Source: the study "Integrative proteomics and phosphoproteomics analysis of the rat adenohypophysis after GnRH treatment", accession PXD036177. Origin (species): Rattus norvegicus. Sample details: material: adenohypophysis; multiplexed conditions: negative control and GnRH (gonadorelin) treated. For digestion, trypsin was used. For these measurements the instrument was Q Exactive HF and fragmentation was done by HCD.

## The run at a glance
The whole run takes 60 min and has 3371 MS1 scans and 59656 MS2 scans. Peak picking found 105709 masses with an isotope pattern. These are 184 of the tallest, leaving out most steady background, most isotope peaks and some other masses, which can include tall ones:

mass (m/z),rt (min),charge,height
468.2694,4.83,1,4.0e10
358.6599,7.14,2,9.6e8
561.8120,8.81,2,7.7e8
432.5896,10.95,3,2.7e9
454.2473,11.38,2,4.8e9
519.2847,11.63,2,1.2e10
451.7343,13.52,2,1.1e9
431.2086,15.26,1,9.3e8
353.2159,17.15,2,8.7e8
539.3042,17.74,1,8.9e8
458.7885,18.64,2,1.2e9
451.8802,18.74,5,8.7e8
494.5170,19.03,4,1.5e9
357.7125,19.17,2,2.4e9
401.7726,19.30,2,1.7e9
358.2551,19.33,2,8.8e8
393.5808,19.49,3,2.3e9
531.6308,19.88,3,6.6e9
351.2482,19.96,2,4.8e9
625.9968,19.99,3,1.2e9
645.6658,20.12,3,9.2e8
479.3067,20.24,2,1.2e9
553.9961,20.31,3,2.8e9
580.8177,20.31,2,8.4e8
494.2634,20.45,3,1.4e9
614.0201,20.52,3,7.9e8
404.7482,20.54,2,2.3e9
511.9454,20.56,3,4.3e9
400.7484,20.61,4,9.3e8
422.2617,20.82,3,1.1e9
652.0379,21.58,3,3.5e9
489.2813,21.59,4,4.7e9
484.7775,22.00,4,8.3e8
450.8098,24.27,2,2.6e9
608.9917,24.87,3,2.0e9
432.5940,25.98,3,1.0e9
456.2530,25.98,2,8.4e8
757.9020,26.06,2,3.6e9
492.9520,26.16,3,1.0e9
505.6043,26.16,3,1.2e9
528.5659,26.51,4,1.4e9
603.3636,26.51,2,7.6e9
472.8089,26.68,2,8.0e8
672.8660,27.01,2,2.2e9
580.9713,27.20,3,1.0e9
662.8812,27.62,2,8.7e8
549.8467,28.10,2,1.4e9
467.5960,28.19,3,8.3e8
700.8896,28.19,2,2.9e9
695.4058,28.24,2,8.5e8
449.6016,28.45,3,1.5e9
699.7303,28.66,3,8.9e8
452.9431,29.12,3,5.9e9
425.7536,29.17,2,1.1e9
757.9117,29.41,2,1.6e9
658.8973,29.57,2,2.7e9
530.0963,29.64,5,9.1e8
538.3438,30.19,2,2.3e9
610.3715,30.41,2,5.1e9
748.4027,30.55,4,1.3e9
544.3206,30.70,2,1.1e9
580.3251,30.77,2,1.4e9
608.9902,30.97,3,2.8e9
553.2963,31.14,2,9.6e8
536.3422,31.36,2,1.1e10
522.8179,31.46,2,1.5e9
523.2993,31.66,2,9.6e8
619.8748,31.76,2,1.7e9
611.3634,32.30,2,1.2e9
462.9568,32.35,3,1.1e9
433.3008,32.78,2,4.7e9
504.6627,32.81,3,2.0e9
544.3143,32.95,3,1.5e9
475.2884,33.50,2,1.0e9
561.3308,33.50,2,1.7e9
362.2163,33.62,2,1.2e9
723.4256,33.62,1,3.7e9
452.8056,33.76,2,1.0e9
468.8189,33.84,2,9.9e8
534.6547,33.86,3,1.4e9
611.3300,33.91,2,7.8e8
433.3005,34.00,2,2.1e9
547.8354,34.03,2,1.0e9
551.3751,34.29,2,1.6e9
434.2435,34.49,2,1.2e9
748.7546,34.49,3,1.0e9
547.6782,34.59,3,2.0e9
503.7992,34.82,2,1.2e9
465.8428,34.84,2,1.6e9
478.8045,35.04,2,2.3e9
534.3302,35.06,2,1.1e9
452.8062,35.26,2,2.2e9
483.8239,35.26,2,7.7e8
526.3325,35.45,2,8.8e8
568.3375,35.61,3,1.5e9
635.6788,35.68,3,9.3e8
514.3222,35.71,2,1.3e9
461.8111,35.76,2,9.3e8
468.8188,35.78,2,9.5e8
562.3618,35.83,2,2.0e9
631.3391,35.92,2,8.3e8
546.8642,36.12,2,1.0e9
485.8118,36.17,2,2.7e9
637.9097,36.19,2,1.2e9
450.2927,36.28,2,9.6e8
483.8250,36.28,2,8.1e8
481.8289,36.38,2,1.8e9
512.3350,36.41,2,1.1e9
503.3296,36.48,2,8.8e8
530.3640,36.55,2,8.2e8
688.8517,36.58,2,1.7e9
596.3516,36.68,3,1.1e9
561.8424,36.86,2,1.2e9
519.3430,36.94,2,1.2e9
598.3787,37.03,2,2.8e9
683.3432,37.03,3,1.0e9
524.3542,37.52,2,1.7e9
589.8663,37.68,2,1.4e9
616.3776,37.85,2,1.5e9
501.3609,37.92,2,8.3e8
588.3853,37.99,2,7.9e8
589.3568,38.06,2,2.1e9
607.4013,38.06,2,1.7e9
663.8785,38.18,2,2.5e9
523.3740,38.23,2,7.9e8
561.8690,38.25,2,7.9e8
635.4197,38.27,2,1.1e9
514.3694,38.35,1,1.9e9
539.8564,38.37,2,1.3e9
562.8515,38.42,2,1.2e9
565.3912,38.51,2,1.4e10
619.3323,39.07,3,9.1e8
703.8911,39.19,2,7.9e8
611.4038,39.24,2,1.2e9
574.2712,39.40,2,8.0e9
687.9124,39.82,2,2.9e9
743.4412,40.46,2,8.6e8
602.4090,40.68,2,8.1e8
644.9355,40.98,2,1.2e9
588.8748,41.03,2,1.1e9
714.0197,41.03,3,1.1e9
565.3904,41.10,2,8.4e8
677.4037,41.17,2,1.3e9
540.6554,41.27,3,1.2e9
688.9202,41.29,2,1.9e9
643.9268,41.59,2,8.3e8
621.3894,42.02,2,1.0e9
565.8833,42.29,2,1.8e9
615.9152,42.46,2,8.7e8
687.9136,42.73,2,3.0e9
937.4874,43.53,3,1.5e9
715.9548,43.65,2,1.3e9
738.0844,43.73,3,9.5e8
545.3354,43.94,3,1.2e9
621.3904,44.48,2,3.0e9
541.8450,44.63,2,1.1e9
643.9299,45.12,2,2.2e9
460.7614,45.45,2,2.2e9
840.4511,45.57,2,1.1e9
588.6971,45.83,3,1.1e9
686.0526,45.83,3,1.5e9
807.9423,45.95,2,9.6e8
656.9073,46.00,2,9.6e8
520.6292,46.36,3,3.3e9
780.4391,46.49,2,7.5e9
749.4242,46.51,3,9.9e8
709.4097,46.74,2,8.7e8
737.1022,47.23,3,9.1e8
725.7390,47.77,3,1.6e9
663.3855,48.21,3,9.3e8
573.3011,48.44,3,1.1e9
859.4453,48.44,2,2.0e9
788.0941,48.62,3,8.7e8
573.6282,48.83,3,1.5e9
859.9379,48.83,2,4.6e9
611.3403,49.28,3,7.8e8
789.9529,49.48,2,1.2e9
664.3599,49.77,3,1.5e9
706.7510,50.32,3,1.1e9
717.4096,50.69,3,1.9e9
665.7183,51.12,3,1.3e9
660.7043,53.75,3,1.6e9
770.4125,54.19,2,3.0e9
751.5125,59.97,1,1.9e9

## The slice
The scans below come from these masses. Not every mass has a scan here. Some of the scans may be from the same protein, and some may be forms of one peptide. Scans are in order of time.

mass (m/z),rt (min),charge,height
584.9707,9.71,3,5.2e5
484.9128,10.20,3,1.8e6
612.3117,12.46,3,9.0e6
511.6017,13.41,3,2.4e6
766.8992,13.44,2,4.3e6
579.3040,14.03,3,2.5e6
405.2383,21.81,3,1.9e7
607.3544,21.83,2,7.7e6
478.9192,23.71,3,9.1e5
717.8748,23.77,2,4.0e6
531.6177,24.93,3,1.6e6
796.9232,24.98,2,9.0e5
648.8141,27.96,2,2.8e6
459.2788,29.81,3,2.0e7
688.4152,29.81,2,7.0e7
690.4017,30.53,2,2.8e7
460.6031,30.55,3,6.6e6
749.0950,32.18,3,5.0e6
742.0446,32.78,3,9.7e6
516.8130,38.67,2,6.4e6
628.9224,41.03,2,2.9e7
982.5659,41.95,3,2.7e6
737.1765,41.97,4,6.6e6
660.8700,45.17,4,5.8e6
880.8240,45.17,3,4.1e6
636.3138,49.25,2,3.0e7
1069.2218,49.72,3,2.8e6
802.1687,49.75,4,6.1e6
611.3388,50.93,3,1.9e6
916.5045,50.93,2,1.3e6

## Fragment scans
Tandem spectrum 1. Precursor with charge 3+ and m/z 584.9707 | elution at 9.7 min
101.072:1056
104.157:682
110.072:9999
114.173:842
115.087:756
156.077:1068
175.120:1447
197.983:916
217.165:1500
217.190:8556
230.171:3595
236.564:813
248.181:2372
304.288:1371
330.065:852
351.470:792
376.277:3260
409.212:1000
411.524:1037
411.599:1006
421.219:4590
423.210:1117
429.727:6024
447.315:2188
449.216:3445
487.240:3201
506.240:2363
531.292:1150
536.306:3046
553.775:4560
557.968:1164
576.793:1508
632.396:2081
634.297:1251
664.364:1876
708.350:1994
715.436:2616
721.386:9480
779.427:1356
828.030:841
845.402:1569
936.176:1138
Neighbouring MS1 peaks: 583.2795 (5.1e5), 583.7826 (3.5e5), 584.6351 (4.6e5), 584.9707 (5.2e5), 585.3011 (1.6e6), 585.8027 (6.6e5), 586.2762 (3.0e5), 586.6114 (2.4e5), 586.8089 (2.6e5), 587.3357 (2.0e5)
First choice: (+229.16)-YNNSHQM(+15.99)GQAK(+229.16) isolated at M+1, near certain
From: F-box protein 38 (Fbxo38, D3ZIK8)
Annotated peaks: {"imm(Q)": 101.072, "imm(H)": 110.072, "intact tag": 230.171, "y1+": 376.277, "b5++": 423.210, "y2+": 447.315, "b6++": 487.240, "y4+": 632.396, "b4+": 708.350, "y5-CH4SO+": 715.436, "y5+": 779.427, "b5+": 845.402}

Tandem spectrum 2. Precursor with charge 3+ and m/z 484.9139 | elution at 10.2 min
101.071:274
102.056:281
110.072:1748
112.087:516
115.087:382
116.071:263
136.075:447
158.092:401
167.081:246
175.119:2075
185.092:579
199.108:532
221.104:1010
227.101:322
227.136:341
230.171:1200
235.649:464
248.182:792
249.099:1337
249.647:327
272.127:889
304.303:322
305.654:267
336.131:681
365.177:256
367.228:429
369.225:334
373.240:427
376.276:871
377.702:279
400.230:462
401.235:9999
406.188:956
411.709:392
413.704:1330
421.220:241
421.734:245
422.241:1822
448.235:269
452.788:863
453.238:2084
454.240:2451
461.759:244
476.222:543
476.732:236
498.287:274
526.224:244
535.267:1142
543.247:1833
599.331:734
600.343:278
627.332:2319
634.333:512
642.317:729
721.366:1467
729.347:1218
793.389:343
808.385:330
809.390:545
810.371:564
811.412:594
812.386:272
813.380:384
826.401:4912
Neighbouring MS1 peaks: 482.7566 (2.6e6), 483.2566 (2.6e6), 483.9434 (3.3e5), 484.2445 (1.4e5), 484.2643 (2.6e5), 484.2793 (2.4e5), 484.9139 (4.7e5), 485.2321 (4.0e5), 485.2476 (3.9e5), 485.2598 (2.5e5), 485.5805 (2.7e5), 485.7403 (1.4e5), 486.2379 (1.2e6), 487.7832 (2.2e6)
First choice: (+229.16)-GNPEPSVHC(+57.02)AR, near certain
From: Intercellular adhesion molecule 5 (Icam5, D4A435)
Annotated peaks: {"imm(E)": 102.056, "imm(H)": 110.072, "imm(R-NH3)": 112.087, "y1-NH3+": 158.092, "int PS-H2O": 167.081, "y1+": 175.119, "int PS": 185.092, "int PE-CO": 199.108, "int PE": 227.101, "intact tag": 230.171, "y4++": 272.127, "y6++": 365.177, "a2+": 373.240, "b2+": 401.235, "y3+": 406.188, "y7++": 413.704, "int PSVH": 421.220, "b3+": 498.287, "y4-NH3+": 526.224, "y4+": 543.247, "b4+": 627.332, "y5+": 642.317, "y6+": 729.347, "y7-H2O+": 808.385, "b6+": 811.412, "y7+": 826.401}

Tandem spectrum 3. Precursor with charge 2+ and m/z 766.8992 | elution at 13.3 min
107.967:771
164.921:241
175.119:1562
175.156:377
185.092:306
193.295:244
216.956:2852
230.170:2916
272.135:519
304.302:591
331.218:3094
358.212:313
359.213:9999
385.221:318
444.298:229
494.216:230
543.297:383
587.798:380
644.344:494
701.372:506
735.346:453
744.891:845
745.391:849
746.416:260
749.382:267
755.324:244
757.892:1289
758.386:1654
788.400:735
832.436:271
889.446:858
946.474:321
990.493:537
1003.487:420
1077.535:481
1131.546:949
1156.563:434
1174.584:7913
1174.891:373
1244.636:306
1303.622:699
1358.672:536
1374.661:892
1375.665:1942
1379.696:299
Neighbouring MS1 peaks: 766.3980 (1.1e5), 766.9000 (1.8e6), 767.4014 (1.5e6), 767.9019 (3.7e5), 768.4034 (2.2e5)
First choice: (+229.16)-EPSTTSGGGQLNR, near certain
From: RAB11-binding protein RELCH (Relch, A0A8I5ZRA1)
Annotated peaks: {"y1+": 175.119, "int PS": 185.092, "intact tag": 230.170, "y2-NH3+": 272.135, "a1+": 331.218, "b1+": 359.213, "y3-NH3+": 385.221, "b3+": 543.297, "y12++": 587.798, "b4+": 644.344, "y7+": 701.372, "b5+": 745.391, "precursor-H2O++": 757.892, "precursor-NH3++": 758.386, "y8+": 788.400, "b6+": 832.436, "b7+": 889.446, "b8+": 946.474, "y10+": 990.493, "b9+": 1003.487, "y11+": 1077.535, "b10+": 1131.546, "y12-H2O+": 1156.563, "y12+": 1174.584, "b11+": 1244.636, "b12+": 1358.672}

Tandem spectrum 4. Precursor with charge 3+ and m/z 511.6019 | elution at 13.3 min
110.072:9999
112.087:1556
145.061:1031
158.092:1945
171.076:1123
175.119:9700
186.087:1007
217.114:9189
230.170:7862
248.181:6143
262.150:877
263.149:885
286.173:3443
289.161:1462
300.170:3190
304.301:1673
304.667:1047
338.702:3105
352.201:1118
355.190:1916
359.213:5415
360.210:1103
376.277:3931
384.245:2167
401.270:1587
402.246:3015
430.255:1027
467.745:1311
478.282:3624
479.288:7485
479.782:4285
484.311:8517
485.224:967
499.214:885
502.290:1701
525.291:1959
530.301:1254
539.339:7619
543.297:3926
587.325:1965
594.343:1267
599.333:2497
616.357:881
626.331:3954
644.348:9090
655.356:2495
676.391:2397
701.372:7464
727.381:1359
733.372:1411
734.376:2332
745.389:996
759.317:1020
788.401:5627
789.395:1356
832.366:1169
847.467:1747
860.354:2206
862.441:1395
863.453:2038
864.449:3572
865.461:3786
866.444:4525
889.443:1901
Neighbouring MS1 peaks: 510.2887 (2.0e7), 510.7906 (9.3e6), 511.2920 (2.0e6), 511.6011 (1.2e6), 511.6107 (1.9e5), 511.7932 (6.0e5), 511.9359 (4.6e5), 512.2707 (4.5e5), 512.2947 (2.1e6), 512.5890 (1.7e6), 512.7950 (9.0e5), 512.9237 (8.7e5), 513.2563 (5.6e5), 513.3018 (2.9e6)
The same neutral mass as scan 3, in a different charge state and at about the same time. Recurring here: that scan's b1+, b3+, b4+, b5+, b7+, y1+, y7+ and y8+.
First choice: (+229.16)-EPSTTSGGGQLNR, near certain
From: RAB11-binding protein RELCH (Relch, A0A8I5ZRA1)
Annotated peaks: {"imm(R-NH3)": 112.087, "y1-NH3+": 158.092, "y1+": 175.119, "intact tag": 230.170, "y2+": 289.161, "b1+": 359.213, "y3+": 402.246, "b3-H2O+": 525.291, "y4+": 530.301, "b3+": 543.297, "y5+": 587.325, "b4-H2O+": 626.331, "b4+": 644.348, "y7+": 701.372, "b5-H2O+": 727.381, "b5+": 745.389, "y8+": 788.401, "b7+": 889.443}

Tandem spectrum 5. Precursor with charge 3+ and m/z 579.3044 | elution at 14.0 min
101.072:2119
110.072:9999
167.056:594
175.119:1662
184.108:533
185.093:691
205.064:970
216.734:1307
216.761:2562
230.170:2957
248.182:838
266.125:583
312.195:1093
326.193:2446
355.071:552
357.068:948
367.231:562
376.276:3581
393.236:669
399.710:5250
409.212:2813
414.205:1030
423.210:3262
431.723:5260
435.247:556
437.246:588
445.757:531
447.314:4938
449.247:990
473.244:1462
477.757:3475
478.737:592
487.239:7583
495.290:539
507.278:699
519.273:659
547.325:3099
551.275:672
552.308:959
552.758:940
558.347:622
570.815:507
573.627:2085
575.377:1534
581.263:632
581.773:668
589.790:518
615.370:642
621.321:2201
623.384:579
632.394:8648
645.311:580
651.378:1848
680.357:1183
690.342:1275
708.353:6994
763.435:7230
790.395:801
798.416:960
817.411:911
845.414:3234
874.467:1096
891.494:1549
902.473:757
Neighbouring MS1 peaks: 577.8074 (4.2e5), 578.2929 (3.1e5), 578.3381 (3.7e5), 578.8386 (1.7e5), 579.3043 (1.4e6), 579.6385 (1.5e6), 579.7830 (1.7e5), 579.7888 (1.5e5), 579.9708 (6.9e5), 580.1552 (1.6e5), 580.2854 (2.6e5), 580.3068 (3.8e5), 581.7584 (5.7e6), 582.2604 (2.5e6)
First choice: (+229.16)-YNNSHQMGQAK(+229.16), near certain
From: F-box protein 38 (Fbxo38, D3ZIK8)
Annotated peaks: {"imm(Q)": 101.072, "imm(H)": 110.072, "intact tag": 230.170, "int HQ": 266.125, "y1+": 376.276, "b1+": 393.236, "b5-H2O++": 414.205, "b5++": 423.210, "y2+": 447.314, "b6++": 487.239, "b2+": 507.278, "b7++": 552.758, "y3-NH3+": 558.347, "precursor-NH3+++": 573.627, "y3+": 575.377, "y4-NH3+": 615.370, "b3+": 621.321, "y4+": 632.394, "a4+": 680.357, "b4-H2O+": 690.342, "b4+": 708.353, "y5+": 763.435, "b5+": 845.414, "y6-NH3+": 874.467, "y6+": 891.494}

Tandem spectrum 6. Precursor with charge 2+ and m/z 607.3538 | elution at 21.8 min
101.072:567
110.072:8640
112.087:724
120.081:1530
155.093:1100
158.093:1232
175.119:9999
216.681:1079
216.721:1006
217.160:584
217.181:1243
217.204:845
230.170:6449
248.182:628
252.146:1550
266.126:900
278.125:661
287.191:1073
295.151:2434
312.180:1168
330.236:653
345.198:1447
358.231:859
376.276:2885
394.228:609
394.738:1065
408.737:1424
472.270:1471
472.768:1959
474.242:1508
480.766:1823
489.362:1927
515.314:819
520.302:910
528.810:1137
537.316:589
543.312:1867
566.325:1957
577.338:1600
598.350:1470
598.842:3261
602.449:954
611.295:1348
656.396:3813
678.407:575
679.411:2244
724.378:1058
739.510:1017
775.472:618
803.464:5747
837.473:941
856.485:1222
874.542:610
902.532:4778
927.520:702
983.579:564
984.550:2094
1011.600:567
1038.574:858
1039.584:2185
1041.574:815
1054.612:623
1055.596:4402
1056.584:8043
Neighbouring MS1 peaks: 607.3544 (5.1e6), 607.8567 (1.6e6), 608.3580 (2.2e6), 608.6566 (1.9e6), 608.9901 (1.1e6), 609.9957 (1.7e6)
First choice: (+229.16)-GAGGALFVHR, near certain
From: NADH dehydrogenase [ubiquinone] flavoprotein 2, mitochondrial (Ndufv2, P19234)
Annotated peaks: {"imm(H)": 110.072, "imm(R-NH3)": 112.087, "imm(F)": 120.081, "y1-NH3+": 158.093, "y1+": 175.119, "intact tag": 230.170, "b1+": 287.191, "y2-NH3+": 295.151, "y2+": 312.180, "a2+": 330.236, "b2+": 358.231, "b4+": 472.270, "a5+": 515.314, "b9++": 520.302, "b5+": 543.312, "precursor-H2O++": 598.350, "precursor-NH3++": 598.842, "b6+": 656.396, "a7+": 775.472, "b7+": 803.464, "y8+": 856.485, "a8+": 874.542, "b8+": 902.532, "y9+": 927.520, "a9+": 1011.600, "b9+": 1039.584}

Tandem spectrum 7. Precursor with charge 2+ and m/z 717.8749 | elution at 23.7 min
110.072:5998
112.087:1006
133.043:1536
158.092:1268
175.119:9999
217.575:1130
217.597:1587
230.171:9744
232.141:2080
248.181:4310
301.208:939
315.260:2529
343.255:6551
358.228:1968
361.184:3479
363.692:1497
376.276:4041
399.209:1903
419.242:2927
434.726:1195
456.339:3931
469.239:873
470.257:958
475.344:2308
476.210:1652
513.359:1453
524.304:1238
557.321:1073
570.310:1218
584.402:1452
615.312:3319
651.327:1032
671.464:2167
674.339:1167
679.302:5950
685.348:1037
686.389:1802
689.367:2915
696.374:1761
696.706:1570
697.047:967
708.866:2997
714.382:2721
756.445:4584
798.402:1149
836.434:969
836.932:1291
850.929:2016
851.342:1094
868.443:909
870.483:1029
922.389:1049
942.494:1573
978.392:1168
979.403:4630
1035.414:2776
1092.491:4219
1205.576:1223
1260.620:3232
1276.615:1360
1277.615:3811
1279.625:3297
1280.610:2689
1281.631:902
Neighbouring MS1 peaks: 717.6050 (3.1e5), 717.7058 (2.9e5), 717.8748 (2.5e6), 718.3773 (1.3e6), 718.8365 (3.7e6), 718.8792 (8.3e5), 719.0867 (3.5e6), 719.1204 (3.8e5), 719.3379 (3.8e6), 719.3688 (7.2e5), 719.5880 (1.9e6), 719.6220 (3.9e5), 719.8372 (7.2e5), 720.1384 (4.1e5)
First choice: (+229.16)-LLGAGDNSTSDR, near certain
From: RCG53571, isoform CRA_b (Ccdc9, A6J8A3)
Annotated peaks: {"imm(R-NH3)": 112.087, "y1-NH3+": 158.092, "y1+": 175.119, "intact tag": 230.171, "a1+": 315.260, "b1+": 343.255, "b2+": 456.339, "b3+": 513.359, "b4+": 584.402, "y6+": 679.302, "precursor-H2O++": 708.866, "b6+": 756.445, "y8+": 851.342, "b7+": 870.483, "y9+": 922.389, "y10+": 979.403, "y11+": 1092.491, "b11+": 1260.620}

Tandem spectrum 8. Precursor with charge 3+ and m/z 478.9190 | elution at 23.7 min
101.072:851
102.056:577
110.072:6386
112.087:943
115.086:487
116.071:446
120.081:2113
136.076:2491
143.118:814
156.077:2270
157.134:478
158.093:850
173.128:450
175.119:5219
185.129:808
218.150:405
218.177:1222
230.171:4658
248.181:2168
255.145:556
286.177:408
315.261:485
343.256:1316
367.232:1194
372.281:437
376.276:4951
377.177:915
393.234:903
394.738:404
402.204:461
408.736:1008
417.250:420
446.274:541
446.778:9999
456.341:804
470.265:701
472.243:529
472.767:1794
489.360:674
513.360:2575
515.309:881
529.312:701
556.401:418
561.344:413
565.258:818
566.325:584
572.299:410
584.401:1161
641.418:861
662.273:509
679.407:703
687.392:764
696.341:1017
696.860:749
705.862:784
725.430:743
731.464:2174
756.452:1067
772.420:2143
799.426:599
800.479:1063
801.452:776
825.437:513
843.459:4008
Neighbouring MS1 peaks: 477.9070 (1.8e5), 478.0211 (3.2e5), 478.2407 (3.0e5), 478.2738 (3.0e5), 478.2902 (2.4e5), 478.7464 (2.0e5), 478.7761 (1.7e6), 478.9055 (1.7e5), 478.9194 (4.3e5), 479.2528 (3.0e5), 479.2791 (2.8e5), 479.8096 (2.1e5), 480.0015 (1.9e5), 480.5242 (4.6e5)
The same neutral mass as scan 7, at another charge and at about the same time. The peaks in common include that scan's b1+, b2+, b3+, b4+, b6+ and y1+.
First choice: (+229.16)-LLGAGDNSTSDR, near certain
From: RCG53571, isoform CRA_b (Ccdc9, A6J8A3)
Annotated peaks: {"imm(R-NH3)": 112.087, "y1-NH3+": 158.093, "y1+": 175.119, "intact tag": 230.171, "a1+": 315.261, "b1+": 343.256, "y3+": 377.177, "b2+": 456.341, "b3+": 513.360, "a4+": 556.401, "y5+": 565.258, "b4+": 584.401, "b5+": 641.418, "y6-NH3+": 662.273, "b6+": 756.452}

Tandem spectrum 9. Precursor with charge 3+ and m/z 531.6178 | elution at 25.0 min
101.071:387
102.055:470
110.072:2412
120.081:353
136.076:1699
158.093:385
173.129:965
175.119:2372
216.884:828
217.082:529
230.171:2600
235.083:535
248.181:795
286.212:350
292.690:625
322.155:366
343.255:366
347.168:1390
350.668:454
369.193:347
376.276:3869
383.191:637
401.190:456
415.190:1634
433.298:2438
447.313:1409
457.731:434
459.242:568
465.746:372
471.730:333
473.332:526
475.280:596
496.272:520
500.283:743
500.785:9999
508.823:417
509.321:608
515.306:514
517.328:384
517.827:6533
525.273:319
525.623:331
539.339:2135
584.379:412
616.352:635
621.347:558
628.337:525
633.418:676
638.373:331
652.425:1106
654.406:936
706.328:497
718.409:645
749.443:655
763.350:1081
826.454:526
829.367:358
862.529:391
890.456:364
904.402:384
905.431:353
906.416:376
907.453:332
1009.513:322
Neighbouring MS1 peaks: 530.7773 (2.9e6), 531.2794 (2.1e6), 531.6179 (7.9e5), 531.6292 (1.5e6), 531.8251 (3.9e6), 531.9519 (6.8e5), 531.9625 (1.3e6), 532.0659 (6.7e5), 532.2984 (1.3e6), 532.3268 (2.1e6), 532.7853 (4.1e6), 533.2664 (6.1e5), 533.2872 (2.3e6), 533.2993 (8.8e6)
First choice: (+229.16)-DMTEGPGGSVGK(+229.16), very likely
From: Zinc finger protein 444 (Zfp444, D3ZV88)
Annotated peaks: {"imm(E)": 102.055, "intact tag": 230.171, "y1+": 376.276, "y2+": 433.298, "precursor-H2O+++": 525.623, "b4+": 706.328, "b5+": 763.350}

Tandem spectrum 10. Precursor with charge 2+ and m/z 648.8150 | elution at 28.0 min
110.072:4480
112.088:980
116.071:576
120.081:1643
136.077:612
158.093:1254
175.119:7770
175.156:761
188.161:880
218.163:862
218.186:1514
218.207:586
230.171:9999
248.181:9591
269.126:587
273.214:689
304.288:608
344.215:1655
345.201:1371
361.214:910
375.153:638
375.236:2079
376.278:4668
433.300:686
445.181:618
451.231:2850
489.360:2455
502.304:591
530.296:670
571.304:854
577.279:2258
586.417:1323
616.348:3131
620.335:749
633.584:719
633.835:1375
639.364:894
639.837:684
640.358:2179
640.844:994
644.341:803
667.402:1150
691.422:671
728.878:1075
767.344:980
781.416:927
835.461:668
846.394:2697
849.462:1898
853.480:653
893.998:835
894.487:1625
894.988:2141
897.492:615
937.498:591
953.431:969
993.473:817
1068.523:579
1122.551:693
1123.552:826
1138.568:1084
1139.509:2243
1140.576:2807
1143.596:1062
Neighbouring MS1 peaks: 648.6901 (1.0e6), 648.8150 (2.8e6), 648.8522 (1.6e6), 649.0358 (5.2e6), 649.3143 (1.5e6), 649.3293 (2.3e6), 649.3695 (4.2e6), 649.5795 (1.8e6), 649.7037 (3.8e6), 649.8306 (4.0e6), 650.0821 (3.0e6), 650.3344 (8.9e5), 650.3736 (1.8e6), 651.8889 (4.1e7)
First choice: (+229.16)-NWGGSDFER, near certain
From: RCG53571, isoform CRA_b (Ccdc9, A6J8A3)
Annotated peaks: {"imm(R-NH3)": 112.088, "imm(F)": 120.081, "y1-NH3+": 158.093, "y1+": 175.119, "intact tag": 230.171, "b1+": 344.215, "y3+": 451.231, "a2+": 502.304, "b2+": 530.296, "a4+": 616.348, "b4+": 644.341, "y7+": 767.344, "b6+": 846.394, "y8+": 953.431, "b7+": 993.473}

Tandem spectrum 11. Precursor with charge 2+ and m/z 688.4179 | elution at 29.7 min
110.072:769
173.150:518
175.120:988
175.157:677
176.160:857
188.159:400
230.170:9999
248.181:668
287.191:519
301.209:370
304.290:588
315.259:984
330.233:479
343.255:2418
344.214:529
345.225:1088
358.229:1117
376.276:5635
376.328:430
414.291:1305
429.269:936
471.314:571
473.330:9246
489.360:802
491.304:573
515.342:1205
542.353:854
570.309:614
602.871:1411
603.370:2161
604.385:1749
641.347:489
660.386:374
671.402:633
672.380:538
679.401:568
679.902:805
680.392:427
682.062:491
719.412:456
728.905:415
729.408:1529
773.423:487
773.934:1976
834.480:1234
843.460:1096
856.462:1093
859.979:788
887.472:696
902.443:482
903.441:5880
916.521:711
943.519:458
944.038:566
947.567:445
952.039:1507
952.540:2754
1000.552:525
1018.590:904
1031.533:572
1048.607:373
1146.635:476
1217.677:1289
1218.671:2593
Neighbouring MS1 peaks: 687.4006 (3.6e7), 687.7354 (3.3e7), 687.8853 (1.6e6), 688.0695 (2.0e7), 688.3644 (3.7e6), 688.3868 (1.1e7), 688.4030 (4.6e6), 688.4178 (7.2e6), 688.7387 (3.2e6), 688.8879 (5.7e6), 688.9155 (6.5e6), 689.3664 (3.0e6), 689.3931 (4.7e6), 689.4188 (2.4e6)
First choice: (+229.16)-QALSEEIK(+229.16), near certain
From: Guanylate kinase (Guk1, A6HEY0)
Annotated peaks: {"intact tag": 230.170, "a1+": 330.233, "b1+": 358.229, "y1+": 376.276, "b2+": 429.269, "y2+": 489.360, "b3+": 542.353, "precursor-H2O++": 679.401, "precursor-NH3++": 679.902, "y5+": 834.480, "b6+": 887.472, "y6+": 947.567, "b7+": 1000.552, "y7+": 1018.590}
Another precursor seems to contribute: (+229.16)-LATPEDK(+229.16)QDIDK(+229.16) (3+), giving b2+ 414.291, y2+ 491.304, b3+ 515.342, y3+ 604.385, y4+ 719.412, b6+ 856.462

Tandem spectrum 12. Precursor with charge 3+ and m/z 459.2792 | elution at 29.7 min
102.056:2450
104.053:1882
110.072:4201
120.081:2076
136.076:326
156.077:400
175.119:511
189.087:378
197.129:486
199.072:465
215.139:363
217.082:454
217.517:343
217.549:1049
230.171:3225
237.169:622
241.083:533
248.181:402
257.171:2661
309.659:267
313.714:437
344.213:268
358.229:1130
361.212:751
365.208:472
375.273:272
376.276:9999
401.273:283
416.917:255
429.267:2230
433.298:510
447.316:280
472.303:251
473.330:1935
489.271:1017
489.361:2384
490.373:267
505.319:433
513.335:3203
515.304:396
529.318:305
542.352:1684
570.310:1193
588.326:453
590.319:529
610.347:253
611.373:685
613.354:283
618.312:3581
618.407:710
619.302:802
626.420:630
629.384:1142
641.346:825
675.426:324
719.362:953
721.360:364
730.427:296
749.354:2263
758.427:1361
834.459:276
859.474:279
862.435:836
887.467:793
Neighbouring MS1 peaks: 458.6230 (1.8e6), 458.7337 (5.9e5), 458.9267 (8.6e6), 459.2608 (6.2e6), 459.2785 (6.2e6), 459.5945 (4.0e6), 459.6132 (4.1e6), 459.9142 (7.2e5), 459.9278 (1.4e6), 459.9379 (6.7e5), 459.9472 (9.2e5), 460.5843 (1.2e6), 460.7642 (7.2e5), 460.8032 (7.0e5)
The same neutral mass as scan 11, at another charge and at about the same time. The peaks in common include that scan's b1+, b2+, b3+, b6+, y1+ and y2+.
First choice: (+229.16)-QALSEEIK(+229.16), near certain
From: Guanylate kinase (Guk1, A6HEY0)
Annotated peaks: {"imm(E)": 102.056, "intact tag": 230.171, "b1+": 358.229, "y1+": 376.276, "a2+": 401.273, "b2+": 429.267, "y2+": 489.361, "b3+": 542.352, "b4-H2O+": 611.373, "y3+": 618.407, "b4+": 629.384, "y4-NH3+": 730.427, "b5+": 758.427, "a6+": 859.474, "b6+": 887.467}

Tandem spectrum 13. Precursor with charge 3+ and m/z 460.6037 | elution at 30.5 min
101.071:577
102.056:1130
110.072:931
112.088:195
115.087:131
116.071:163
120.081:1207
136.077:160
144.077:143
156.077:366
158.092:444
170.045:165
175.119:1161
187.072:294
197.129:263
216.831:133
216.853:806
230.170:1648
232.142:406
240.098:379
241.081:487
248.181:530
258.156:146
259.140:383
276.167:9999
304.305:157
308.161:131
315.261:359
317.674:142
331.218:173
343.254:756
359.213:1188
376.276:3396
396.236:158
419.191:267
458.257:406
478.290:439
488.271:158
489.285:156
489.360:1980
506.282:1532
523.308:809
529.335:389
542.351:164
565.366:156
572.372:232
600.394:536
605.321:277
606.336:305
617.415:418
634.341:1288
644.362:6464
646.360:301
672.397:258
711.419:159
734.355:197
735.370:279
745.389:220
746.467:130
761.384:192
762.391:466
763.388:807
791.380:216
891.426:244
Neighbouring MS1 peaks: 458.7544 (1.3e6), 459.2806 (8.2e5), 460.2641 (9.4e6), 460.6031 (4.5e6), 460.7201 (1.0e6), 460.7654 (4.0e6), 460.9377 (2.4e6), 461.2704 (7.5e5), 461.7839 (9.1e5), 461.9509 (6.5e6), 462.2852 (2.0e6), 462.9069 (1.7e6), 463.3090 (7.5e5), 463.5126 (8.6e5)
First choice: (+229.16)-EFQEQLK(+229.16), near certain
From: Nuclear pore complex protein Nup155 (Nup155, P37199)
Annotated peaks: {"imm(Q)": 101.071, "imm(E)": 102.056, "imm(F)": 120.081, "intact tag": 230.170, "a1+": 331.218, "b1+": 359.213, "y1+": 376.276, "a2+": 478.290, "b2-H2O+": 488.271, "y2+": 489.360, "b2+": 506.282, "y3-NH3+": 600.394, "y3+": 617.415, "b3+": 634.341, "y4+": 746.467, "b4+": 763.388}

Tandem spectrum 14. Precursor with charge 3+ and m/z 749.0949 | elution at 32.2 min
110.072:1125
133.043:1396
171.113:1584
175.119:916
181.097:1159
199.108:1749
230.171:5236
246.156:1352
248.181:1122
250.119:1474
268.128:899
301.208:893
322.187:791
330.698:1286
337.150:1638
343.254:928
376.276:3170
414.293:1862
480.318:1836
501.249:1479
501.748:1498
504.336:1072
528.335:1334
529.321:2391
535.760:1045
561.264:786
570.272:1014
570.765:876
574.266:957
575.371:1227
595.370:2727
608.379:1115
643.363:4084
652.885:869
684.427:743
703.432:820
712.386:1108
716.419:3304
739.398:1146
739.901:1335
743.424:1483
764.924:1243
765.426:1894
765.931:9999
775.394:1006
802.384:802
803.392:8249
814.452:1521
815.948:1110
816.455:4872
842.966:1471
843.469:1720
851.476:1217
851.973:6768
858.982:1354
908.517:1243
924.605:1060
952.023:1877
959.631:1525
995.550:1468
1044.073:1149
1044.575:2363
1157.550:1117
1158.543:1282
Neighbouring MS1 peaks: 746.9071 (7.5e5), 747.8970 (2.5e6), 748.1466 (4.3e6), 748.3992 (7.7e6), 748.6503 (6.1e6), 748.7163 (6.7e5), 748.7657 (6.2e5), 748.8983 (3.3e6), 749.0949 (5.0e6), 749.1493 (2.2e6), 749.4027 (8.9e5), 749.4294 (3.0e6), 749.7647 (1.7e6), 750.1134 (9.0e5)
First choice: (+229.16)-LADLGDSEGQAPEK(+229.16)K(+229.16), near certain
From: G-patch domain and KOW motifs-containing protein (Gpkow, G3V8Z3)
Annotated peaks: {"intact tag": 230.171, "b1+": 343.254, "y1+": 376.276, "b2+": 414.293, "y4++": 480.318, "b3+": 529.321, "y7++": 608.379, "y9++": 716.419, "precursor-NH3+++": 743.424, "y10-H2O++": 764.924, "y10-NH3++": 765.426, "b6+": 814.452, "y12++": 858.982, "y14++": 952.023, "y4+": 959.631}

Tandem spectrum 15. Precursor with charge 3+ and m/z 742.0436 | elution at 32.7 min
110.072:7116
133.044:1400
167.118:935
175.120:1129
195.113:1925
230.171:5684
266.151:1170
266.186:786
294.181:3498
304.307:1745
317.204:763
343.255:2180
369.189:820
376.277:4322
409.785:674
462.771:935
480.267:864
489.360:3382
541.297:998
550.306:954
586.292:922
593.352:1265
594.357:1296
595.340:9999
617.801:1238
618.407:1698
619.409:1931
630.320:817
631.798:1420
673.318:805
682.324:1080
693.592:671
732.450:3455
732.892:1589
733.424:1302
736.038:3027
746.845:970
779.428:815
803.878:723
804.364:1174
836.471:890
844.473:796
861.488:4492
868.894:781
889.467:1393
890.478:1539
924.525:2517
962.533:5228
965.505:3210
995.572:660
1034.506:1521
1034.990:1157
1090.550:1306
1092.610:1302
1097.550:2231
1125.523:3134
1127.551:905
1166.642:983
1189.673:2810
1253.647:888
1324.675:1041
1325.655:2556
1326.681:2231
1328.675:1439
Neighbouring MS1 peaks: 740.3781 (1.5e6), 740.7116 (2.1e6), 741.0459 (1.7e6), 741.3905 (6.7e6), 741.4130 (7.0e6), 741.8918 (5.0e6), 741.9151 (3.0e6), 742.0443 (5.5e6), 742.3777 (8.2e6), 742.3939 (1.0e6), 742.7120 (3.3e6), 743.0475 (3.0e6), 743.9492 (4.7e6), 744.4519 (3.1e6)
First choice: no reliable match

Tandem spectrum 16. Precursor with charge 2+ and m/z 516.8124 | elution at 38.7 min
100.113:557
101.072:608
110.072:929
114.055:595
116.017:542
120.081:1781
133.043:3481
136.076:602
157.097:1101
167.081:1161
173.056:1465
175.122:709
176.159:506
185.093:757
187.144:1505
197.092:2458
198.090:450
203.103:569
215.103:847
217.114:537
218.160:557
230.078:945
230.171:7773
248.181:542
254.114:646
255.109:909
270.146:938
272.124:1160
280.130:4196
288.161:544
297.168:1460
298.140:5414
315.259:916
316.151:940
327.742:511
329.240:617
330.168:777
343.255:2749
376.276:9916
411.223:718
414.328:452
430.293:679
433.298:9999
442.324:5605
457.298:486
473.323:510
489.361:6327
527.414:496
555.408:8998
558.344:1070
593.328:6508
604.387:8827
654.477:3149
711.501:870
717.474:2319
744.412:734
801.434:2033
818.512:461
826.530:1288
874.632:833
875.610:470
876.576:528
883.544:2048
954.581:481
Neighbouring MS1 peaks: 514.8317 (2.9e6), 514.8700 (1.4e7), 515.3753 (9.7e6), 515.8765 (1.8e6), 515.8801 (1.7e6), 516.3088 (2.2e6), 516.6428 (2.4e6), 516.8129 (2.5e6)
First choice: (+42.01)-ATTLDLK(+229.16), near certain
From: RCG53571, isoform CRA_b (Ccdc9, A6J8A3)
Annotated peaks: {"b1+": 114.055, "b2-H2O+": 197.092, "b2+": 215.103, "intact tag": 230.171, "b3-H2O+": 298.140, "b3+": 316.151, "int TLD": 330.168, "y1+": 376.276, "b4-H2O+": 411.223, "y2+": 489.361, "y3+": 604.387, "y4+": 717.474, "y5+": 818.512}

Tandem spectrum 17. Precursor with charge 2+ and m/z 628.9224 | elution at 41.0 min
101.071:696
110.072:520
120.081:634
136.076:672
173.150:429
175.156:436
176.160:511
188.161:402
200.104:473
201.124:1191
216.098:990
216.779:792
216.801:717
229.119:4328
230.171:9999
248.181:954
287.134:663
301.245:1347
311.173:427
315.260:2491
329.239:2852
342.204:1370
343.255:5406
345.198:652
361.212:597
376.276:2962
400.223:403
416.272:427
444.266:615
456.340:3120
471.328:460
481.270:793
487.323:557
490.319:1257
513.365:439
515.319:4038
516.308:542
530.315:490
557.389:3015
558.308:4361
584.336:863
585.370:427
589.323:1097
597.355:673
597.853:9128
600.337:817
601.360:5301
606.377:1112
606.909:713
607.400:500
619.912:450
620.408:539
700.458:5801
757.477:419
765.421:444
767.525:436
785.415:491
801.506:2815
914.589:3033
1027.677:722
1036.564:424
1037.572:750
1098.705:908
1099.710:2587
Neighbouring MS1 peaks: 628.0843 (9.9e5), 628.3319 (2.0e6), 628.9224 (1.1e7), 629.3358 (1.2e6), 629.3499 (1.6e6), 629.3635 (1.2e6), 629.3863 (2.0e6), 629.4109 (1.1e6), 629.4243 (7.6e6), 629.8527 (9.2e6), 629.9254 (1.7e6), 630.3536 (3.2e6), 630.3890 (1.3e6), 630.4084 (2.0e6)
First choice: (+229.16)-IITPLNK(+229.16), near certain
From: Nuclear pore complex protein Nup155 (Nup155, P37199)
Annotated peaks: {"intact tag": 230.171, "a1+": 315.260, "b1+": 343.255, "y1+": 376.276, "b2+": 456.340, "y2+": 490.319, "b3+": 557.389, "precursor-H2O++": 619.912, "precursor-NH3++": 620.408, "y4+": 700.458, "b5+": 767.525, "y5+": 801.506, "y6+": 914.589}

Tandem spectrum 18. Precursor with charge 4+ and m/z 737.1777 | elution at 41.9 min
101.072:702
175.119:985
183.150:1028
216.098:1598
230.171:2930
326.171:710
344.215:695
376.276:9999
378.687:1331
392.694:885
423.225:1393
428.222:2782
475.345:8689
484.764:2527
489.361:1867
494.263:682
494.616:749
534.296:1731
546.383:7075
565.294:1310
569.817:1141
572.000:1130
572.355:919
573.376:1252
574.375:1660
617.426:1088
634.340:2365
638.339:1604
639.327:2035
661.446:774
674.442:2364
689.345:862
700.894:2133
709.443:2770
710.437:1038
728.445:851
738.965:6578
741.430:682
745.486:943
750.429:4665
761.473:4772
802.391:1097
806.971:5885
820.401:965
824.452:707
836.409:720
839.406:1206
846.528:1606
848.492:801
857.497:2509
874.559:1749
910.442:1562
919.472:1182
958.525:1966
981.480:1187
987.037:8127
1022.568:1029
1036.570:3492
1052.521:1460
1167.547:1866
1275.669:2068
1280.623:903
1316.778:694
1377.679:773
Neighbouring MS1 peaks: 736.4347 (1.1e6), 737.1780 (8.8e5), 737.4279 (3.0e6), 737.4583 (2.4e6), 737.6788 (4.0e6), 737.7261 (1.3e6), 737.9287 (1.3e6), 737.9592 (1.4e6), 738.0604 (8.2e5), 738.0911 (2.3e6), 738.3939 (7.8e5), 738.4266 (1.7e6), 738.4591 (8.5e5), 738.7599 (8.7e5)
First choice: (+229.16)-NPK(+229.16)PSETSTVLTSDGVLSQAVK(+229.16), near certain
From: G-patch domain and KOW motifs-containing protein (Gpkow, G3V8Z3)
Annotated peaks: {"imm(Q)": 101.072, "int SQ": 216.098, "intact tag": 230.171, "b1+": 344.215, "y1+": 376.276, "y2+": 475.345, "y3+": 546.383, "y4+": 674.442, "b9++": 700.894, "b10-H2O++": 741.430, "b10++": 750.429, "y5+": 761.473, "b11++": 806.971, "b12-H2O++": 848.492, "b12++": 857.497, "y6+": 874.559, "b14++": 958.525, "b15++": 987.037, "b16++": 1036.570}

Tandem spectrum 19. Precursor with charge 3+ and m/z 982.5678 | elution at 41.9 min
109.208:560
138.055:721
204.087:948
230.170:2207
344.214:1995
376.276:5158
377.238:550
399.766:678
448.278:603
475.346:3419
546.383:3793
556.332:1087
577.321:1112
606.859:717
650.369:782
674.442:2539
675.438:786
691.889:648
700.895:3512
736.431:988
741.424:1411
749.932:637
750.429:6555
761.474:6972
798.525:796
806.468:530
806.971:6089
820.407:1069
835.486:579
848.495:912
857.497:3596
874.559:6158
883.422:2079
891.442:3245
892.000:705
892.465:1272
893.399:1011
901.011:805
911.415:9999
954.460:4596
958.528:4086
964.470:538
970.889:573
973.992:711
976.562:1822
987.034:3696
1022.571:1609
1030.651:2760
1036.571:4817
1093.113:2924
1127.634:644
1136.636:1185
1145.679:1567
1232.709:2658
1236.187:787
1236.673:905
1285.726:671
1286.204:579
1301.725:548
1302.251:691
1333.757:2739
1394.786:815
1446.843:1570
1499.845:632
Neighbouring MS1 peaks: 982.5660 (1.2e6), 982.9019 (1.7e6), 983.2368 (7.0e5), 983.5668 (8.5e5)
The same neutral mass as scan 18, at another charge and at about the same time. The peaks in common include scan 18's b15++, b16++, y1+, y2+, y3+, y4+, y5+ and y6+.
First choice: (+229.16)-NPK(+229.16)PSETSTVLTSDGVLSQAVK(+229.16), near certain
From: G-patch domain and KOW motifs-containing protein (Gpkow, G3V8Z3)
Annotated peaks: {"intact tag": 230.170, "b1+": 344.214, "y1+": 376.276, "b3++": 399.766, "y2+": 475.346, "y3+": 546.383, "b6++": 556.332, "b7++": 606.859, "b8++": 650.369, "y4+": 674.442, "b9-H2O++": 691.889, "b9++": 700.895, "b10-H2O++": 741.424, "b10++": 750.429, "y5+": 761.474, "b3+": 798.525, "b11++": 806.971, "b12-H2O++": 848.495, "b12++": 857.497, "y6+": 874.559, "b13-H2O++": 892.000, "b13++": 901.011, "b14++": 958.528, "precursor-H2O+++": 976.562, "b15++": 987.034, "y8+": 1030.651, "b16++": 1036.571, "b17++": 1093.113, "b18++": 1136.636, "y9+": 1145.679, "y10+": 1232.709, "b20++": 1236.187, "y11+": 1333.757, "y12+": 1446.843, "b10+": 1499.845}

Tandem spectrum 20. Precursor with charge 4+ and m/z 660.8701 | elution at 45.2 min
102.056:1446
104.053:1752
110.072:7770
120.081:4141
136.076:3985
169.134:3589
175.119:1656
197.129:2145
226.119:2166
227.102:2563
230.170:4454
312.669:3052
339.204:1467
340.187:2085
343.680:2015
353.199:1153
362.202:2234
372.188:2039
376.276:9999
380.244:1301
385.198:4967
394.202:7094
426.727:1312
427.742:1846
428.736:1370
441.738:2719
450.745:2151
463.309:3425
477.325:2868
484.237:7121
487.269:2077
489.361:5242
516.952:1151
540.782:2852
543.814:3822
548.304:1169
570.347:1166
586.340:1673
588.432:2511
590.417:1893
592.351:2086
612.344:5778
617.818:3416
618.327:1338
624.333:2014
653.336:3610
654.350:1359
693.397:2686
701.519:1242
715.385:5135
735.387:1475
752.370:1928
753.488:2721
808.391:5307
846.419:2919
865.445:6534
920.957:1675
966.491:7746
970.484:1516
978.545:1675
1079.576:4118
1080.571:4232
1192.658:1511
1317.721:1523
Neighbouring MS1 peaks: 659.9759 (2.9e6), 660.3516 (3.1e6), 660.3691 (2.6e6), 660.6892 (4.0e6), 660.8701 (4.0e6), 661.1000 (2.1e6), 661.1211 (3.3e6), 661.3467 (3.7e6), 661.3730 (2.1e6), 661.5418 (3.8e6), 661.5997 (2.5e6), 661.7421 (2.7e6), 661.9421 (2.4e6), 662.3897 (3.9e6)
First choice: (+229.16)-STSTSDPVIEDDHVQVLVLK(+229.16), very likely
From: F-box protein 38 (Fbxo38, D3ZIK8)
Annotated peaks: {"imm(E)": 102.056, "imm(H)": 110.072, "intact tag": 230.170, "y1+": 376.276, "b3-H2O+": 487.269, "y2+": 489.361, "y3+": 588.432, "y4+": 701.519, "b6+": 808.391, "b15++": 920.957, "b16++": 970.484}

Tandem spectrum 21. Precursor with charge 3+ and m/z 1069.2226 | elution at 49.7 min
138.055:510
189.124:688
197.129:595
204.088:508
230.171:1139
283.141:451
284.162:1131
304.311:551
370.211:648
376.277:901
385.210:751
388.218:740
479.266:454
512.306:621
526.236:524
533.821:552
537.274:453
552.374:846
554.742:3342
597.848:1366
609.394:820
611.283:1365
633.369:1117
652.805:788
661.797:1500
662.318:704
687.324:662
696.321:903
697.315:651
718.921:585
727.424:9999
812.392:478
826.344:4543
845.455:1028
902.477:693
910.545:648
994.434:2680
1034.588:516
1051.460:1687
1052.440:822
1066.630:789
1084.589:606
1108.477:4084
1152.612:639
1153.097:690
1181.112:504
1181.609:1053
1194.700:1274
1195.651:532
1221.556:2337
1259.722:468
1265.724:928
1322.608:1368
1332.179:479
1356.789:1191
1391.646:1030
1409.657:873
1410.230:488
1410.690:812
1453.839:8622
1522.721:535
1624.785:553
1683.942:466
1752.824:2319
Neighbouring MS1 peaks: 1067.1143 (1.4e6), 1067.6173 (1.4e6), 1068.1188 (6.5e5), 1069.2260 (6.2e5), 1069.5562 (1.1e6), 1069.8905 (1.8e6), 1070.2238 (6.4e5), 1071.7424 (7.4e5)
First choice: (+229.16)-FC(+57.02)C(+57.02)EPAGGLTSLTEPPK(+229.16)GPGFGVQAGL, near certain
From: NADH dehydrogenase [ubiquinone] flavoprotein 2, mitochondrial (Ndufv2, P19234)
Annotated peaks: {"y2+": 189.124, "intact tag": 230.171, "int PAGG": 283.141, "y4-H2O+": 370.211, "y4+": 388.218, "b2+": 537.274, "int PPK(+229.16)": 552.374, "int PPK(+229.16)G": 609.394, "y13-NH3++": 718.921, "y13++": 727.424, "b4+": 826.344, "y9+": 845.455, "y10+": 902.477, "b6+": 994.434, "b7+": 1051.460, "b8+": 1108.477, "b17++": 1152.612, "b18++": 1181.112, "b18++ isotope": 1181.609, "b9+": 1221.556, "y11+": 1259.722, "b10+": 1322.608, "y12+": 1356.789, "b11-H2O+": 1391.646, "b11+": 1409.657, "y13+": 1453.839, "b12+": 1522.721, "y15+": 1683.942, "b14+": 1752.824}

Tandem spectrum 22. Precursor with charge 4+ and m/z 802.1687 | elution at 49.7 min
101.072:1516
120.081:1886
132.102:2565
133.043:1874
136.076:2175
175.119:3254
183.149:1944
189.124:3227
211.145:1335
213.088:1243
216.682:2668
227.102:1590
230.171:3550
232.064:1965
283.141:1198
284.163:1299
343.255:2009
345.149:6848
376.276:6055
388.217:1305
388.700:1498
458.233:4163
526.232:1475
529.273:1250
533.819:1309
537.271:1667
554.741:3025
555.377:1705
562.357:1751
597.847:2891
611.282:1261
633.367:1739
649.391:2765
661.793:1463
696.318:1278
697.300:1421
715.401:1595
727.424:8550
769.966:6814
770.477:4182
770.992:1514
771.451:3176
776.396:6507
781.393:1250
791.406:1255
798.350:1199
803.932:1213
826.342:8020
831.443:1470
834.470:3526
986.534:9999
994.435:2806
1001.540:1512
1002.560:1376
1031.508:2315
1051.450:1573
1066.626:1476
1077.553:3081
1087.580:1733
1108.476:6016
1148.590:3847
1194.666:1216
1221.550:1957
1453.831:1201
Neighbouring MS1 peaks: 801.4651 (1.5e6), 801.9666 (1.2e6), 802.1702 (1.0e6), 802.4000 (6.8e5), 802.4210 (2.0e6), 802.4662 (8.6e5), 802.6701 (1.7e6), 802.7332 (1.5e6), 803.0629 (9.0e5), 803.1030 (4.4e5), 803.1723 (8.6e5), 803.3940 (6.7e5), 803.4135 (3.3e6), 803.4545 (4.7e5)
Same neutral mass as scan 21, in a different charge state and at about the same time. Shared peaks include scan 21's b6+, b7+, b8+, b9+, y2+, y4+, y13+ and y13++.
First choice: (+229.16)-FC(+57.02)C(+57.02)EPAGGLTSLTEPPK(+229.16)GPGFGVQAGL, very likely
From: NADH dehydrogenase [ubiquinone] flavoprotein 2, mitochondrial (Ndufv2, P19234)
Annotated peaks: {"imm(Q)": 101.072, "imm(F)": 120.081, "y1+": 132.102, "imm(C(cam))": 133.043, "y2+": 189.124, "intact tag": 230.171, "int PAGG": 283.141, "y4+": 388.217, "b2+": 537.271, "b3+": 697.300, "y13++": 727.424, "a4+": 798.350, "b4+": 826.342, "b6+": 994.435, "b7+": 1051.450, "b8+": 1108.476, "b9+": 1221.550, "y13+": 1453.831}

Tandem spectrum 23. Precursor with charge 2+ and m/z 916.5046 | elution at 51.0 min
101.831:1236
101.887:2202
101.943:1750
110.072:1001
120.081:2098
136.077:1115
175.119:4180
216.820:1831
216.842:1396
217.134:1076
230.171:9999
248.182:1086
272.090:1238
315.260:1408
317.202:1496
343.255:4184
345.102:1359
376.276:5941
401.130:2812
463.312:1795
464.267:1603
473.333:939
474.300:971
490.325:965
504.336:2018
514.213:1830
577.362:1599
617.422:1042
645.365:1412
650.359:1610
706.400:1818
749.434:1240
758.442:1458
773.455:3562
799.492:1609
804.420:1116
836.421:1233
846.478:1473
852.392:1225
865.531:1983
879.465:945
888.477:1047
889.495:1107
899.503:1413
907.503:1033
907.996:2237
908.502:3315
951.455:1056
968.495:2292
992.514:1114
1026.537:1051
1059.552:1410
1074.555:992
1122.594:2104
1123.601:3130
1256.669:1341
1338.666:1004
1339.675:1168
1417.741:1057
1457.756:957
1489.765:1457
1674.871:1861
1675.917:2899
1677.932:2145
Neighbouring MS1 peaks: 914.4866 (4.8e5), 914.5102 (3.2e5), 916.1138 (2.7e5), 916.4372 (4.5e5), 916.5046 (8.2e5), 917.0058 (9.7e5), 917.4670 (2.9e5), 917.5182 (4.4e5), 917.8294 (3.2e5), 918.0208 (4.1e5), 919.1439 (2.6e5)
First choice: (+229.16)-IMGNIWDASLVVER, near certain
From: Nuclear pore complex protein Nup155 (Nup155, P37199)
Annotated peaks: {"y1+": 175.119, "intact tag": 230.171, "a1+": 315.260, "b1+": 343.255, "b2+": 474.300, "b4+": 645.365, "b5+": 758.442, "y7+": 773.455, "y8+": 888.477, "precursor-H2O++": 907.503, "precursor-NH3++": 907.996, "precursor-NH3++ isotope": 908.502, "b7+": 1059.552, "y9+": 1074.555, "y13+": 1489.765}

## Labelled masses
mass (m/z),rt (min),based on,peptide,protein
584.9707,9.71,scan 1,(+229.16)-YNNSHQM(+15.99)GQAK(+229.16) isolated at M+1,Fbxo38
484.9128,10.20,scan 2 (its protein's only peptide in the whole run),(+229.16)-GNPEPSVHC(+57.02)AR,Icam5 (rests on one peptide)
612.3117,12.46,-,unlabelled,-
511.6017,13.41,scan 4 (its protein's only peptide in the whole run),(+229.16)-EPSTTSGGGQLNR,Relch (rests on one peptide)
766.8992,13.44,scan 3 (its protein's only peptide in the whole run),(+229.16)-EPSTTSGGGQLNR,Relch (rests on one peptide)
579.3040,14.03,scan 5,(+229.16)-YNNSHQMGQAK(+229.16),Fbxo38
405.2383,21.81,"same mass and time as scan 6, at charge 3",(+229.16)-GAGGALFVHR,Ndufv2
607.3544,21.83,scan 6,(+229.16)-GAGGALFVHR,Ndufv2
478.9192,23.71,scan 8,(+229.16)-LLGAGDNSTSDR,Ccdc9
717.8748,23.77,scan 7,(+229.16)-LLGAGDNSTSDR,Ccdc9
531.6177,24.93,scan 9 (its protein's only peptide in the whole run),(+229.16)-DMTEGPGGSVGK(+229.16),Zfp444 (rests on one peptide)
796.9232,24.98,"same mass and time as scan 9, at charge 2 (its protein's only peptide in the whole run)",(+229.16)-DMTEGPGGSVGK(+229.16),Zfp444 (rests on one peptide)
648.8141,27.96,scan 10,(+229.16)-NWGGSDFER,Ccdc9
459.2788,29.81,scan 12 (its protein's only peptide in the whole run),(+229.16)-QALSEEIK(+229.16),Guk1 (rests on one peptide)
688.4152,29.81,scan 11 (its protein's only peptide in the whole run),(+229.16)-QALSEEIK(+229.16),Guk1 (rests on one peptide)
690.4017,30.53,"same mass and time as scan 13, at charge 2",(+229.16)-EFQEQLK(+229.16),Nup155
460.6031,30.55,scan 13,(+229.16)-EFQEQLK(+229.16),Nup155
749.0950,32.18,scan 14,(+229.16)-LADLGDSEGQAPEK(+229.16)K(+229.16),Gpkow
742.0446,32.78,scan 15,unlabelled,-
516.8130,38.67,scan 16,(+42.01)-ATTLDLK(+229.16),Ccdc9
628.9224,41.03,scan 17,(+229.16)-IITPLNK(+229.16),Nup155
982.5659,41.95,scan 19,(+229.16)-NPK(+229.16)PSETSTVLTSDGVLSQAVK(+229.16),Gpkow
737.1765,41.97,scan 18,(+229.16)-NPK(+229.16)PSETSTVLTSDGVLSQAVK(+229.16),Gpkow
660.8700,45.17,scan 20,(+229.16)-STSTSDPVIEDDHVQVLVLK(+229.16),Fbxo38
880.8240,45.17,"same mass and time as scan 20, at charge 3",(+229.16)-STSTSDPVIEDDHVQVLVLK(+229.16),Fbxo38
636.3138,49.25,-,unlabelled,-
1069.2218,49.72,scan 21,(+229.16)-FC(+57.02)C(+57.02)EPAGGLTSLTEPPK(+229.16)GPGFGVQAGL,Ndufv2
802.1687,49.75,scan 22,(+229.16)-FC(+57.02)C(+57.02)EPAGGLTSLTEPPK(+229.16)GPGFGVQAGL,Ndufv2
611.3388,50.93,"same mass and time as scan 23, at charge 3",(+229.16)-IMGNIWDASLVVER,Nup155
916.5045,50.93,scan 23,(+229.16)-IMGNIWDASLVVER,Nup155

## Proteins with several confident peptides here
- Scans 1, 5 and 20: 2 peptides of F-box protein 38 (Fbxo38, D3ZIK8). These scans cover residues 653-663 and 906-925 of its 1190 residues.
- Scans 6, 21 and 22: 2 peptides of NADH dehydrogenase [ubiquinone] flavoprotein 2, mitochondrial (Ndufv2, P19234). These scans cover residues 32-41 and 222-248 of its 248 residues.
- Scans 7, 8, 10 and 16: 3 peptides of RCG53571, isoform CRA_b (Ccdc9, A6J8A3). These scans cover residues 2-8, 138-149 and 220-228 of its 590 residues.
- Scans 13, 17 and 23: 3 peptides of Nuclear pore complex protein Nup155 (Nup155, P37199). These scans cover residues 471-477, 672-685 and 812-818 of its 1390 residues.
- Scans 14, 18 and 19: 2 peptides of G-patch domain and KOW motifs-containing protein (Gpkow, G3V8Z3). These scans cover residues 30-44 and 84-105 of its 487 residues.